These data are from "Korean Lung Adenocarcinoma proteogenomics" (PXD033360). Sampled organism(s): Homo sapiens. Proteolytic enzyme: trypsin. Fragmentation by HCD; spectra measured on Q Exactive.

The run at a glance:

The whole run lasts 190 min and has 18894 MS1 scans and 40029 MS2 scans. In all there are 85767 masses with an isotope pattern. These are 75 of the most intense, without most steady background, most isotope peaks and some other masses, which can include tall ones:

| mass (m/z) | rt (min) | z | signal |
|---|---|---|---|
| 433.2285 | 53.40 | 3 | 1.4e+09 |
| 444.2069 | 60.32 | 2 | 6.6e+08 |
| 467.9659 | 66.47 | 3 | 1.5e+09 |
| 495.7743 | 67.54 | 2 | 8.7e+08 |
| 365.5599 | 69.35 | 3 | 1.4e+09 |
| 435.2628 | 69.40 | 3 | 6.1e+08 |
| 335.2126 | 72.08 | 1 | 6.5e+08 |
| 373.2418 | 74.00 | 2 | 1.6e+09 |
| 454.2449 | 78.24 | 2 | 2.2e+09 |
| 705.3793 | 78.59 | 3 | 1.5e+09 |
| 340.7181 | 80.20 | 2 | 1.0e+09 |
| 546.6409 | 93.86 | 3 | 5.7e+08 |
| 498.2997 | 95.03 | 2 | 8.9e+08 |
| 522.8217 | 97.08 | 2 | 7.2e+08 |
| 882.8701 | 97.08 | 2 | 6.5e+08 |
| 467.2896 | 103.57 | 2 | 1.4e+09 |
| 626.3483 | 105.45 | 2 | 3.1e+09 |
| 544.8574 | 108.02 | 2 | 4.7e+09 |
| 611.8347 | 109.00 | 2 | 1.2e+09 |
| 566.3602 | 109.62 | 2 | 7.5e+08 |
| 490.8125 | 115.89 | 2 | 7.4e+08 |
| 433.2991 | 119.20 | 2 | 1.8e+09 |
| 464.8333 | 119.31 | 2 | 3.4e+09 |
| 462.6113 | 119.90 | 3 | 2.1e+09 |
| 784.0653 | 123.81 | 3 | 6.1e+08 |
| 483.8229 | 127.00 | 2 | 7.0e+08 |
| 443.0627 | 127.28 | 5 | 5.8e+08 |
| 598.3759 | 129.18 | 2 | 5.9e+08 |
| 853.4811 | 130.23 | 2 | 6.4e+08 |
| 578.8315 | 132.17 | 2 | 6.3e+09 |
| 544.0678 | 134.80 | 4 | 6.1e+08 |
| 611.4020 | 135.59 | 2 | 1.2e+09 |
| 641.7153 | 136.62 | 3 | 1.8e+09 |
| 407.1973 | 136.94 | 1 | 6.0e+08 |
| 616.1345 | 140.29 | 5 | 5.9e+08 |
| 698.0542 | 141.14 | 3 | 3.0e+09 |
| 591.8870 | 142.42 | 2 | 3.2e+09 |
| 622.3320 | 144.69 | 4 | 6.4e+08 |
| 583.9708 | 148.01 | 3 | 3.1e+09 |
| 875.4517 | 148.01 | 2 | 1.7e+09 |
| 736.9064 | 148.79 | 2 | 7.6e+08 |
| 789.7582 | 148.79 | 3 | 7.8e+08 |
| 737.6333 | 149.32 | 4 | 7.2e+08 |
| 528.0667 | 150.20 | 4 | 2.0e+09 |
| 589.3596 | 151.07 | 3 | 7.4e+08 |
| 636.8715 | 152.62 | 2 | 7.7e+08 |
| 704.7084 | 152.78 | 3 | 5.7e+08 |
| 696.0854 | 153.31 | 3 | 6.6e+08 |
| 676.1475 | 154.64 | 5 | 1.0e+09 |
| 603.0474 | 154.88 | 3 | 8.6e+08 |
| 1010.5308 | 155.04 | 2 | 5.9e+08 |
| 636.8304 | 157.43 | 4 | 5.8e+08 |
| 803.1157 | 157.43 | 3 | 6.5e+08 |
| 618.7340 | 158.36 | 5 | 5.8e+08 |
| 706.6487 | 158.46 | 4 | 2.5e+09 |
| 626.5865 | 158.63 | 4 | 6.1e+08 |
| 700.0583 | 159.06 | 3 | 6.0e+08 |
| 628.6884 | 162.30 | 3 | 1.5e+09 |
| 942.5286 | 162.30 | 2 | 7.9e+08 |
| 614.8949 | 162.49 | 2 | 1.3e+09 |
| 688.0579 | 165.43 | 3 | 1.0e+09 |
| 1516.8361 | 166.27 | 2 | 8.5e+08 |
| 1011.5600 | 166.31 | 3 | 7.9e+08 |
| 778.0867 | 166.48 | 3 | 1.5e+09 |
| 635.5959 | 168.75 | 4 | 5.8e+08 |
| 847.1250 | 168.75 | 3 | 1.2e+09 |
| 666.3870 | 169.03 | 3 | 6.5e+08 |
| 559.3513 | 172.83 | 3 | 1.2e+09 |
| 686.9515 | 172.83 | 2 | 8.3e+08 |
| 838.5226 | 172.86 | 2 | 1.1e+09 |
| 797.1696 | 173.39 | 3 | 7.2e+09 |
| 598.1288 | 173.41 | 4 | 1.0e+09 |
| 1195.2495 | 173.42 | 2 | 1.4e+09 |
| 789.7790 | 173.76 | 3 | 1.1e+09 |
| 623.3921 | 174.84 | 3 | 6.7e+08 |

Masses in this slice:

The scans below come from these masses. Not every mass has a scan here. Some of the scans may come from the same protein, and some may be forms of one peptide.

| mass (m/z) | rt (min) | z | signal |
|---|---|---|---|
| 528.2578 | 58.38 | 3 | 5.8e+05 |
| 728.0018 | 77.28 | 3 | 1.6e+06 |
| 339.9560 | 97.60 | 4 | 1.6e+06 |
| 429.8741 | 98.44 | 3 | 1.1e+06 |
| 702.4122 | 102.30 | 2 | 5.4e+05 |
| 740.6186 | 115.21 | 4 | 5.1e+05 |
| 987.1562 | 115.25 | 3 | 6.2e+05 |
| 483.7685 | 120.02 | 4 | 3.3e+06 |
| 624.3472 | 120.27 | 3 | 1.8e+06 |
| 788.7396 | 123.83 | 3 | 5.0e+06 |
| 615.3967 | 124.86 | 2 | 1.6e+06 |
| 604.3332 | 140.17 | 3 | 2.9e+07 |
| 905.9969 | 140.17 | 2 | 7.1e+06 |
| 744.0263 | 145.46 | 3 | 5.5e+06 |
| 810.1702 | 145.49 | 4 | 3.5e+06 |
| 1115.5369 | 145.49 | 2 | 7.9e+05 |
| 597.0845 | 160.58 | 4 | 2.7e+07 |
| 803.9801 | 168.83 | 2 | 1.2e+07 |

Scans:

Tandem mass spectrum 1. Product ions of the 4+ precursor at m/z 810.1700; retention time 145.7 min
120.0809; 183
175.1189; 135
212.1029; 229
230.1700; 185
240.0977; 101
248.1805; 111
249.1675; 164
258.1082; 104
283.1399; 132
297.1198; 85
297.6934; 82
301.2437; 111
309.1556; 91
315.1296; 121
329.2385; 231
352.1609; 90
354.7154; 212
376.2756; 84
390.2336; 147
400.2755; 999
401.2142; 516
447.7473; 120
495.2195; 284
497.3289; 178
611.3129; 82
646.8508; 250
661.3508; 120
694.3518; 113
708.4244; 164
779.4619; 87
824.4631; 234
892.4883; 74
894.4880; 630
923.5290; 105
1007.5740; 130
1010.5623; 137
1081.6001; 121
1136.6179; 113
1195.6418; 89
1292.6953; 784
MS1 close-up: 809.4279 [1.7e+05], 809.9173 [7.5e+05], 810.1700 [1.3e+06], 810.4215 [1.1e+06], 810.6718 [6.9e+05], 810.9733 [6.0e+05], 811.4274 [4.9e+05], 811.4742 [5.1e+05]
Plausible peptides:
1. [+229.1629]-VAPPNADLEQGFQEGVPNASVIM[+15.9949]QVPER - 90%
Annotated peaks:
120.08: imm(F)
175.12: y1
212.10: internal PN
230.17: cleaved tag
240.10: internal EQ-H2O
258.11: internal EQ
283.14: internal PNA
297.12: internal EQG-H2O
301.24: a1
309.16: internal PPN
315.13: internal EQG
329.24: b1
400.28: b2
401.21: y3
495.22: internal PPNAD
497.33: b3
611.31: y5-NH3
708.42: b5
779.46: b6
824.46: y7-CH4SO
894.49: b7
923.53: y8-CH4SO
1007.57: b8
1010.56: y9-CH4SO
1081.60: y10-CH4SO
1136.62: b9
1195.64: y11-CH4SO
1292.70: y12-CH4SO

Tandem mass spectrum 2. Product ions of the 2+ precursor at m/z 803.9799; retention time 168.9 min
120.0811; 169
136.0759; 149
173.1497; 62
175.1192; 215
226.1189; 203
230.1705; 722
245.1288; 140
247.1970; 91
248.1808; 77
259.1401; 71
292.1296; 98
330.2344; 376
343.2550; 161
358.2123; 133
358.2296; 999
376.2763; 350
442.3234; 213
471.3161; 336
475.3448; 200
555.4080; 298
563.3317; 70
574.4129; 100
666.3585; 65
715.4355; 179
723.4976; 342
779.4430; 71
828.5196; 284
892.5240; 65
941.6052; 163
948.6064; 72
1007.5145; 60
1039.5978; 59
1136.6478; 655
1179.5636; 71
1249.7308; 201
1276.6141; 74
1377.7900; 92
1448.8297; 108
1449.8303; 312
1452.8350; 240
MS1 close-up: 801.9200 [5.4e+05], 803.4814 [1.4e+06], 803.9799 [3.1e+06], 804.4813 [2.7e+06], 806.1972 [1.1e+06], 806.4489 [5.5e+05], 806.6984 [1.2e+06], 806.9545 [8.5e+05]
Plausible peptides:
1. [+229.1629]-QLPFLLYQVTR - 99%
Annotated peaks:
120.08: imm(F)
136.08: imm(Y)
175.12: y1
230.17: cleaved tag
245.13: internal PF
259.14: y2-NH3
292.13: internal YQ
330.23: a1
358.21: y3-NH3
358.23: b1
471.32: b2
666.36: y5
715.44: b4
779.44: y6
828.52: b5
892.52: y7
941.61: b6
1039.60: y8
1136.65: y9
1249.73: y10
Probably co-isolated: [+229.1629]-LVLPAPQISDAELQEVVK[+229.1629], 3+, precursor 803.14. Ions: y1 376.28, b2 442.32, y2 475.34, b3 555.41, y3 574.41, b5 723.50, b7 948.61

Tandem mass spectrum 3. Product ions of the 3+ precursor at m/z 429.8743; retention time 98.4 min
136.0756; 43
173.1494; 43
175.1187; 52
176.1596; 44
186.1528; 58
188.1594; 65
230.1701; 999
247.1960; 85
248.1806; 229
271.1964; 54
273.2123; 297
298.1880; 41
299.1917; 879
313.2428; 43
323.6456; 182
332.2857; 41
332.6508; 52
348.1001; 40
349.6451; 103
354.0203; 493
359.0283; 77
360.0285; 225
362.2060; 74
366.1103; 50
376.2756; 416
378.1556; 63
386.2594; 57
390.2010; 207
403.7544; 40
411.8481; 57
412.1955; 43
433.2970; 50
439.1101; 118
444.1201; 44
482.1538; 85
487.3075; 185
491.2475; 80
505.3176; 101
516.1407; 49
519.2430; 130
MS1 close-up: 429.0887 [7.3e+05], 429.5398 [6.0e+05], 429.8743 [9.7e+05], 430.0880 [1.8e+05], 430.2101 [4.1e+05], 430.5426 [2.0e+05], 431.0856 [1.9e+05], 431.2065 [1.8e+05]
Plausible peptides: unassigned

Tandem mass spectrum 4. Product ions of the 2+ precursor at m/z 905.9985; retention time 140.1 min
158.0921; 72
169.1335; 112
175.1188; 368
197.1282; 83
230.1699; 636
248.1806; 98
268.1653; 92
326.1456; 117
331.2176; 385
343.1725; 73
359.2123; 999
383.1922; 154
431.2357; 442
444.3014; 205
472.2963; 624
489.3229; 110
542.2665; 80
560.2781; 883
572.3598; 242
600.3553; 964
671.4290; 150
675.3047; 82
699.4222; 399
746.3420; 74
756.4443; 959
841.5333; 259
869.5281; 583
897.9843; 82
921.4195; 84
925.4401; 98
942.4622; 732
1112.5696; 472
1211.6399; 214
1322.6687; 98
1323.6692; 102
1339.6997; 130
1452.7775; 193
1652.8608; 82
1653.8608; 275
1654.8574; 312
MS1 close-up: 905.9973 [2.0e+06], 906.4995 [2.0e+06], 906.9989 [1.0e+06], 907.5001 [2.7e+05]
Plausible peptides:
1. [+229.1629]-ELQVGIPVADEAGQR - 99%
Annotated peaks:
158.09: y1-NH3
169.13: internal PV-CO
175.12: y1
197.13: internal PV
230.17: cleaved tag
268.17: internal GIP
331.22: a1
343.17: y3-NH3
359.21: b1
383.19: internal PVAD
431.24: y4
444.30: a2
472.30: b2
542.27: y5-H2O
560.28: y5
572.36: a3
600.36: b3
671.43: a4
675.30: y6
699.42: b4
746.34: y7
756.44: b5
841.53: a6
869.53: b6
925.44: y9-NH3
942.46: y9
1112.57: y11
1211.64: y12
1322.67: y13-NH3
1323.67: y13-NH3 isotope
1339.70: y13
1452.78: y14

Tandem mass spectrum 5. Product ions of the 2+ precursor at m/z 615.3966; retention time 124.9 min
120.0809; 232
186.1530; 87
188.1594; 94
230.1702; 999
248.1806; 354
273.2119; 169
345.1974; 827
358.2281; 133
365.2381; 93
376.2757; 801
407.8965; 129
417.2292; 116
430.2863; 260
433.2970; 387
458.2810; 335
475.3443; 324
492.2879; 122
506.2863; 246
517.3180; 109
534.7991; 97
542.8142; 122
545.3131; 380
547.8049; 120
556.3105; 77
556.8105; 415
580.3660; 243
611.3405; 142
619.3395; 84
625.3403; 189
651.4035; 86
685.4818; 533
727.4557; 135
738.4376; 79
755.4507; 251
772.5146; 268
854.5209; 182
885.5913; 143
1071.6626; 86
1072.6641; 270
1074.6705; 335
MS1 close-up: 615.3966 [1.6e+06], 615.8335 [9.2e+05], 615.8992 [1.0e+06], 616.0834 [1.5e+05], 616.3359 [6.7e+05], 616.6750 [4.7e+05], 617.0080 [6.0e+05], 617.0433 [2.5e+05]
Plausible peptides:
1. [+229.1629]-DISPIVK[+229.1629] - 98%
Annotated peaks:
230.17: cleaved tag
345.20: b1
376.28: y1
430.29: a2
458.28: b2
475.34: y2
517.32: a3
545.31: b3
685.48: y4
727.46: a5
755.45: b5
772.51: y5
854.52: b6
885.59: y6

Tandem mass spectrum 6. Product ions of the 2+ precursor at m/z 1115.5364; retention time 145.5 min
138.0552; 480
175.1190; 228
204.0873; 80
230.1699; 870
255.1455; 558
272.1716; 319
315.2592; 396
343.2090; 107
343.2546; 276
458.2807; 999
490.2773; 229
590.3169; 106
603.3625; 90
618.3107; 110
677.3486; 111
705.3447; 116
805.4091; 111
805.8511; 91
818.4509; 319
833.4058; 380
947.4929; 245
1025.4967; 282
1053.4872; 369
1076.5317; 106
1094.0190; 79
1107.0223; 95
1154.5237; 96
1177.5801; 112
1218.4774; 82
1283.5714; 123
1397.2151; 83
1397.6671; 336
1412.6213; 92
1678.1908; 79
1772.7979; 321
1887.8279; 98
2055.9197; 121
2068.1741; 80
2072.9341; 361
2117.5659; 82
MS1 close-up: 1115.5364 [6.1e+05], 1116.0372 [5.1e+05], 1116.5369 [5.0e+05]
Plausible peptides:
1. [+229.1629]-LDC[+57.0215]SQGYTEENTIFAPR - 99%
Annotated peaks:
175.12: y1
230.17: cleaved tag
255.15: y2-NH3
272.17: y2
315.26: a1
343.21: y3
343.25: b1
458.28: b2
490.28: y4
590.32: a3
603.36: y5
618.31: b3
677.35: a4
705.34: b4
805.41: a5
818.45: y7
833.41: b5
947.49: y8
1025.50: a7
1053.49: b7
1076.53: y9
1107.02: p-NH3 2+
1154.52: b8
1177.58: y10
1283.57: b9
1397.67: y12
1412.62: b10
1772.80: y15

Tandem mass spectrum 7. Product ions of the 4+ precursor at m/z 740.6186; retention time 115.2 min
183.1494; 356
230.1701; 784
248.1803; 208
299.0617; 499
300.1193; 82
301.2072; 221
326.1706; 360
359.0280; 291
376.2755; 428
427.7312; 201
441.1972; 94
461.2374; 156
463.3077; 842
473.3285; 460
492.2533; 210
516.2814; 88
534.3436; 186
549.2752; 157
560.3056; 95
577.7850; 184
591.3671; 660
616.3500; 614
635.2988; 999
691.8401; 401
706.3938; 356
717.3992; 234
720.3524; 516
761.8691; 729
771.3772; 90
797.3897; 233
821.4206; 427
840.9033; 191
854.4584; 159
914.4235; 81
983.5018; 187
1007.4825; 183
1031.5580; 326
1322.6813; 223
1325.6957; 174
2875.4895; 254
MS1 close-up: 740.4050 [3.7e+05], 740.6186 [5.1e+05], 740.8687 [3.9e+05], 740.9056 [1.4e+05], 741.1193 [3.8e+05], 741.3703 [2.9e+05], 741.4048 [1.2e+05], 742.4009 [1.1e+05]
Plausible peptides:
1. [+229.1629]-AVTDTHENGDLGTASETPLDDGASK[+229.1629] - 99%
Annotated peaks:
230.17: cleaved tag
301.21: b1
326.17: internal PLD
376.28: y1
427.73: b6 2+
441.20: internal PLDD
463.31: y2
473.33: a3
492.25: b7 2+
516.28: y8 2+
534.34: y3
549.28: b8 2+
577.79: b9 2+
591.37: y4
616.35: b4
635.30: b10 2+
691.84: b11 2+
706.39: y5
717.40: b5
720.35: b12 2+
761.87: b13-H2O 2+
797.39: b14-H2O 2+
821.42: y6
840.90: b15-H2O 2+
854.46: b6
914.42: b16 2+
983.50: b7
1031.56: y8

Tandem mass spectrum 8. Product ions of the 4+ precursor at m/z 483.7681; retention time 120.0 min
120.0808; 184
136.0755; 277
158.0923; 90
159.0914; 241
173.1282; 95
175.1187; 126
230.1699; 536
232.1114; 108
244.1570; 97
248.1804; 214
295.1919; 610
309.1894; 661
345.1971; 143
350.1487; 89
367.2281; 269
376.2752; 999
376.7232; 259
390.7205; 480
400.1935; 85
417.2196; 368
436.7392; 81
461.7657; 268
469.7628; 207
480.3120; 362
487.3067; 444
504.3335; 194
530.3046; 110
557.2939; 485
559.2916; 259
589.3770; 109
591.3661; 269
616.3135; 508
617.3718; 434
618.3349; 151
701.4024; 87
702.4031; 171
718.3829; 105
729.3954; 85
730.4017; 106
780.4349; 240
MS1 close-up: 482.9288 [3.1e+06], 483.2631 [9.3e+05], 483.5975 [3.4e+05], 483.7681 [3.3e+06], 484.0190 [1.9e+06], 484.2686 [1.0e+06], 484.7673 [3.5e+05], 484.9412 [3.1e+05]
Plausible peptides:
1. [+229.1629]-HLHYWFVESQK[+229.1629] - 99%
Annotated peaks:
120.08: imm(F)
136.08: imm(Y)
159.09: imm(W)
230.17: cleaved tag
244.16: y2-NH3 2+
309.19: b3 2+
350.15: internal YW
367.23: b1
376.28: y1
390.72: b4 2+
480.31: b2
487.31: y2-NH3
504.33: y2
557.29: b6 2+
589.38: a3
591.37: y3
617.37: b3
702.40: y4-H2O
780.43: b4

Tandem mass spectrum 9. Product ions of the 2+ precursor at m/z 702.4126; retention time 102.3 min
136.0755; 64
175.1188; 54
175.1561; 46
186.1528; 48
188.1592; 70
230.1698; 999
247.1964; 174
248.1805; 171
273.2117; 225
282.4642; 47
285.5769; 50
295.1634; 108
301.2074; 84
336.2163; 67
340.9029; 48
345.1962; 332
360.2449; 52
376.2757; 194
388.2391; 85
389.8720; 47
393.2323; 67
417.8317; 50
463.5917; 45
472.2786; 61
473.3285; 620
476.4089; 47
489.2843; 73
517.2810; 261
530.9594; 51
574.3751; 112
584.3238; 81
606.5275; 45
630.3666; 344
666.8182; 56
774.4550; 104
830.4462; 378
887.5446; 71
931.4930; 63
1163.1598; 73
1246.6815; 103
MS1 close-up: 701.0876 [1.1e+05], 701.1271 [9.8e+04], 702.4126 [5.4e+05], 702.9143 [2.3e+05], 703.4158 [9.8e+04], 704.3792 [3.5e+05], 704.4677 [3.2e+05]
Plausible peptides:
1. [+229.1629]-ASELAETPK[+229.1629] - 99%
Annotated peaks:
230.17: cleaved tag
273.21: a1
301.21: b1
360.24: a2
376.28: y1
388.24: b2
473.33: y2
489.28: a3
517.28: b3
574.38: y3
630.37: b4
774.46: y5
830.45: b6
887.54: y6
931.49: b7

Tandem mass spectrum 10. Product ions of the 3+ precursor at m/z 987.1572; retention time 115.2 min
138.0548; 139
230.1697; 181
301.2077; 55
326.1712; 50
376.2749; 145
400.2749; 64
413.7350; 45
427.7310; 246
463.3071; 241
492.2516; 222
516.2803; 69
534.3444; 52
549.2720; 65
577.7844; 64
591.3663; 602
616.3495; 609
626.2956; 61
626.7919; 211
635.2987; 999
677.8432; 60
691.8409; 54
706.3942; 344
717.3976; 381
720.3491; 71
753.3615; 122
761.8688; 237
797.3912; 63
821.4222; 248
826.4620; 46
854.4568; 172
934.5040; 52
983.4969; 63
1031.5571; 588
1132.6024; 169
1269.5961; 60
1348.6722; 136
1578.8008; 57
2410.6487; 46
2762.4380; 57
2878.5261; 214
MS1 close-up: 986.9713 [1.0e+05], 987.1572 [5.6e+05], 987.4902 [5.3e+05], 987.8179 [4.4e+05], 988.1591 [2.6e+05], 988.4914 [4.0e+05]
Same neutral mass as scan 7, in a different charge state and at about the same time. Shared peaks include scan 7's y1, y2, y3, y4, y5, y6, y8 and y8 2+.
Plausible peptides:
1. [+229.1629]-AVTDTHENGDLGTASETPLDDGASK[+229.1629] - 99%
Annotated peaks:
230.17: cleaved tag
301.21: b1
326.17: internal PLD
376.27: y1
400.27: b2
427.73: b6 2+
463.31: y2
492.25: b7 2+
516.28: y8 2+
534.34: y3
549.27: b8 2+
577.78: b9 2+
591.37: y4
616.35: b4
626.30: b10-H2O 2+
635.30: b10 2+
691.84: b11 2+
706.39: y5
717.40: b5
720.35: b12 2+
761.87: b13-H2O 2+
797.39: b14-H2O 2+
821.42: y6
826.46: a6
854.46: b6
934.50: y7
983.50: b7
1031.56: y8
1132.60: y9
1269.60: b10
1348.67: y11

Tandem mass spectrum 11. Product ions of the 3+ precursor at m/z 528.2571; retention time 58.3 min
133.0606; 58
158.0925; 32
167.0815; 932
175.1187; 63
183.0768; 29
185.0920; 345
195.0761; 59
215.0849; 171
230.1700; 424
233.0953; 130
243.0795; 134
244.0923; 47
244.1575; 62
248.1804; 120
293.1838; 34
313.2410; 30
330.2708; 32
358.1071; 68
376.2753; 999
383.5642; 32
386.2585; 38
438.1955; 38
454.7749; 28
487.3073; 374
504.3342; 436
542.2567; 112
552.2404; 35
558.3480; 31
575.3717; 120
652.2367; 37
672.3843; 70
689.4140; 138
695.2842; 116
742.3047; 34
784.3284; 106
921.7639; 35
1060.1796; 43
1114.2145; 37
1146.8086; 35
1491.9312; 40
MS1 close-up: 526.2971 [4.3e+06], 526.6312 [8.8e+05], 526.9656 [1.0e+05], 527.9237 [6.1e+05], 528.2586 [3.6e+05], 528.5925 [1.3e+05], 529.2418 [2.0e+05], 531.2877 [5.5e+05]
Plausible peptides: unknown

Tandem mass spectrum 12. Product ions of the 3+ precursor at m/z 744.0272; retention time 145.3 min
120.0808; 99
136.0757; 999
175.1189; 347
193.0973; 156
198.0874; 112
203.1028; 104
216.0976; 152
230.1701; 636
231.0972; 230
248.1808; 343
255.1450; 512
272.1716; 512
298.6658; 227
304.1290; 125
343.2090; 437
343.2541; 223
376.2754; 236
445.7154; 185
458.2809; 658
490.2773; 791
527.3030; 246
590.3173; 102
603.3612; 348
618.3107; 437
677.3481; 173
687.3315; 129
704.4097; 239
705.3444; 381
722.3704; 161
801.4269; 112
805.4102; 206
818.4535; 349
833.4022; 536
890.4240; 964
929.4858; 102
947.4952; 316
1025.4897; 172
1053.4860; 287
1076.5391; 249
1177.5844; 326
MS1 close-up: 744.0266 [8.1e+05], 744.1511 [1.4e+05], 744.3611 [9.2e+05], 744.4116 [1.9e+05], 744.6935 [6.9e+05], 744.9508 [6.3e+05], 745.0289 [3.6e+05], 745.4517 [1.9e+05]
The same neutral mass as scan 6, at another charge and at about the same time. The peaks in common include that scan's y2, y3, y4, y5, y7, y8, y9 and y10.
Plausible peptides:
1. [+229.1629]-LDC[+57.0215]SQGYTEENTIFAPR - 99%
Annotated peaks:
120.08: imm(F)
136.08: imm(Y)
175.12: y1
198.09: internal SQ-H2O
203.10: internal TE-CO
216.10: internal SQ
230.17: cleaved tag
231.10: internal TE
255.15: y2-NH3
272.17: y2
343.21: y3
343.25: b1
458.28: b2
490.28: y4
590.32: a3
603.36: y5
618.31: b3
677.35: a4
687.33: b4-H2O
704.41: y6
705.34: b4
801.43: y7-NH3
805.41: a5
818.45: y7
833.40: b5
890.42: b6
929.49: y8-H2O
947.50: y8
1025.49: a7
1053.49: b7
1076.54: y9
1177.58: y10

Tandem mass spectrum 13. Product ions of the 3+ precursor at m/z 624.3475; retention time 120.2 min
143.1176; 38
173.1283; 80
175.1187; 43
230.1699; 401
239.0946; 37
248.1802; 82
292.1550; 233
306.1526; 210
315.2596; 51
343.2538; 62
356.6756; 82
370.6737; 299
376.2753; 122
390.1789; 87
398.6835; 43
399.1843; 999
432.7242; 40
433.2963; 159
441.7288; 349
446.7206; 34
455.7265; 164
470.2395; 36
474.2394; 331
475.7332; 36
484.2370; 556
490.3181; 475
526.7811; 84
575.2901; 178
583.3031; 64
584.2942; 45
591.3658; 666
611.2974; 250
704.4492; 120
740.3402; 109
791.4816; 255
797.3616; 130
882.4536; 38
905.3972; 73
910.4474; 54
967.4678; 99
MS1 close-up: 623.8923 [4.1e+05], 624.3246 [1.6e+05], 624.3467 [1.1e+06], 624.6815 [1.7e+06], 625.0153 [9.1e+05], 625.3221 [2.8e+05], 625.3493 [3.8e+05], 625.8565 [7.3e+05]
Plausible peptides:
1. [+229.1629]-EDHEGLGISITGGK[+229.1629] - 99%
Annotated peaks:
230.17: cleaved tag
306.15: b3 2+
370.67: b4 2+
376.28: y1
390.18: b5-H2O 2+
399.18: b5 2+
433.30: y2
446.72: b6-H2O 2+
455.73: b6 2+
474.24: b2
484.24: b7 2+
490.32: y3
575.29: b9-H2O 2+
583.30: a3
584.29: b9 2+
591.37: y4
611.30: b3
704.45: y5
740.34: b4
791.48: y6
797.36: b5
882.45: a6
910.45: b6
967.47: b7

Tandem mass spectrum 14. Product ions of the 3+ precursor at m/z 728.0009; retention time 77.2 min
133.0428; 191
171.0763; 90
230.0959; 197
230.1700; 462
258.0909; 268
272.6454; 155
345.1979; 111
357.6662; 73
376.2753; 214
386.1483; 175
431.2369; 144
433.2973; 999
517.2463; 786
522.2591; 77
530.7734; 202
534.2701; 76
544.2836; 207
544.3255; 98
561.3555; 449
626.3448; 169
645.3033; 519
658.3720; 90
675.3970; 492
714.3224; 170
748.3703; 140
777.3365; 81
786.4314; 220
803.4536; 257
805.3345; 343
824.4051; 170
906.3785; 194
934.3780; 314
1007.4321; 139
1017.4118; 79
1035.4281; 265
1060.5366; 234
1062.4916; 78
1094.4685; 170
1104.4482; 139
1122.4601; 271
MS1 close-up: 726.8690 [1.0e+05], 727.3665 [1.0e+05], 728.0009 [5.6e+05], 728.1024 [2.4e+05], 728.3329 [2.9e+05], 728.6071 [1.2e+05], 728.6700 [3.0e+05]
Plausible peptides:
1. [+229.1629]-DGDQC[+57.0215]ETSPC[+57.0215]QNQGK[+229.1629] - 99%
Annotated peaks:
133.04: imm(C(cam))
230.10: internal PC[+57.0215]-CO
230.17: cleaved tag
258.09: internal PC[+57.0215]
345.20: b1
376.28: y1
386.15: internal PC[+57.0215]Q
433.30: y2
517.25: b3
522.26: y7-NH3 2+
530.77: y7 2+
544.33: y3-NH3
561.36: y3
645.30: b4
658.37: y4-NH3
675.40: y4
777.34: a5
786.43: y5-NH3
803.45: y5
805.33: b5
906.38: a6
934.38: b6
1007.43: a7
1017.41: b7-H2O
1035.43: b7
1060.54: y7
1094.47: a8
1104.45: b8-H2O
1122.46: b8

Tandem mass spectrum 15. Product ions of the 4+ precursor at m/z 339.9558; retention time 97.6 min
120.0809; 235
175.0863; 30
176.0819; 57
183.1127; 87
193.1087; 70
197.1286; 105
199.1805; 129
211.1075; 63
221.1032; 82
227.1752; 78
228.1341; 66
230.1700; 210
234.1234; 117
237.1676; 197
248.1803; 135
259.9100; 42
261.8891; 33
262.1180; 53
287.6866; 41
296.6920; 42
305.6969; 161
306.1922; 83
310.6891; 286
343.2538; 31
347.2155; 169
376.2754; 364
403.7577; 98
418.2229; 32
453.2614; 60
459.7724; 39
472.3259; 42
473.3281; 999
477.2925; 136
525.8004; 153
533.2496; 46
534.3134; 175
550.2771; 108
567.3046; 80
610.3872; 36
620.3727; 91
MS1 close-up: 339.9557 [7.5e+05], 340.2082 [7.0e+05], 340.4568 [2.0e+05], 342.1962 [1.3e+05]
Plausible peptides:
1. [+229.1629]-LHSPGYPK[+229.1629] - 50%
2. something else - 50%
Annotated peaks:
230.17: cleaved tag
237.17: y2 2+
343.25: b1
376.28: y1
473.33: y2

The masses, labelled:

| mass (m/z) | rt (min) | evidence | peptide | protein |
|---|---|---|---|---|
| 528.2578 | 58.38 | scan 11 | not assigned | - |
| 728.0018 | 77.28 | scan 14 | [+229.1629]-DGDQC[+57.0215]ETSPC[+57.0215]QNQGK[+229.1629] | F10 |
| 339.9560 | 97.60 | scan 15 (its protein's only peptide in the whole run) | [+229.1629]-LHSPGYPK[+229.1629] (uncertain) | MTUS2, if the peptide is right (rests on one peptide) |
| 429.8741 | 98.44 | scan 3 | not assigned | - |
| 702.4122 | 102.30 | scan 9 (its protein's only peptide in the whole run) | [+229.1629]-ASELAETPK[+229.1629] | TUT1 (rests on one peptide) |
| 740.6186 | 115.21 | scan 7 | [+229.1629]-AVTDTHENGDLGTASETPLDDGASK[+229.1629] | GOPC |
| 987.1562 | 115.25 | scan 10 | [+229.1629]-AVTDTHENGDLGTASETPLDDGASK[+229.1629] | GOPC |
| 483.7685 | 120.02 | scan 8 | [+229.1629]-HLHYWFVESQK[+229.1629] | CTSA |
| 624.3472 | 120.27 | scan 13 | [+229.1629]-EDHEGLGISITGGK[+229.1629] | GOPC |
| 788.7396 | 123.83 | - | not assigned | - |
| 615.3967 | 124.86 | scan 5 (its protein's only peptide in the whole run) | [+229.1629]-DISPIVK[+229.1629] | GDF10 (rests on one peptide) |
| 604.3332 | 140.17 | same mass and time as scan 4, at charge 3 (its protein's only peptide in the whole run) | [+229.1629]-ELQVGIPVADEAGQR | SFXN3 (rests on one peptide) |
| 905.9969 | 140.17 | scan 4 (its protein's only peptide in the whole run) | [+229.1629]-ELQVGIPVADEAGQR | SFXN3 (rests on one peptide) |
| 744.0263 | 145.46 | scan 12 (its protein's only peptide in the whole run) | [+229.1629]-LDC[+57.0215]SQGYTEENTIFAPR | PBDC1 (rests on one peptide) |
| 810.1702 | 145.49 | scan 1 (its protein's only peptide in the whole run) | [+229.1629]-VAPPNADLEQGFQEGVPNASVIM[+15.9949]QVPER | MFF (rests on one peptide) |
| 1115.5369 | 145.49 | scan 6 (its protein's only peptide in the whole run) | [+229.1629]-LDC[+57.0215]SQGYTEENTIFAPR | PBDC1 (rests on one peptide) |
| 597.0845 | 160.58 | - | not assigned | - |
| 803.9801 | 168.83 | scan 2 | [+229.1629]-QLPFLLYQVTR | PARS2 |

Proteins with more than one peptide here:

- Scans 7, 10 and 13: 2 peptides of Golgi-associated PDZ and coiled-coil motif-containing protein (GOPC, Q9HD26). These scans cover residues 294-307 and 425-449 of its 462 residues.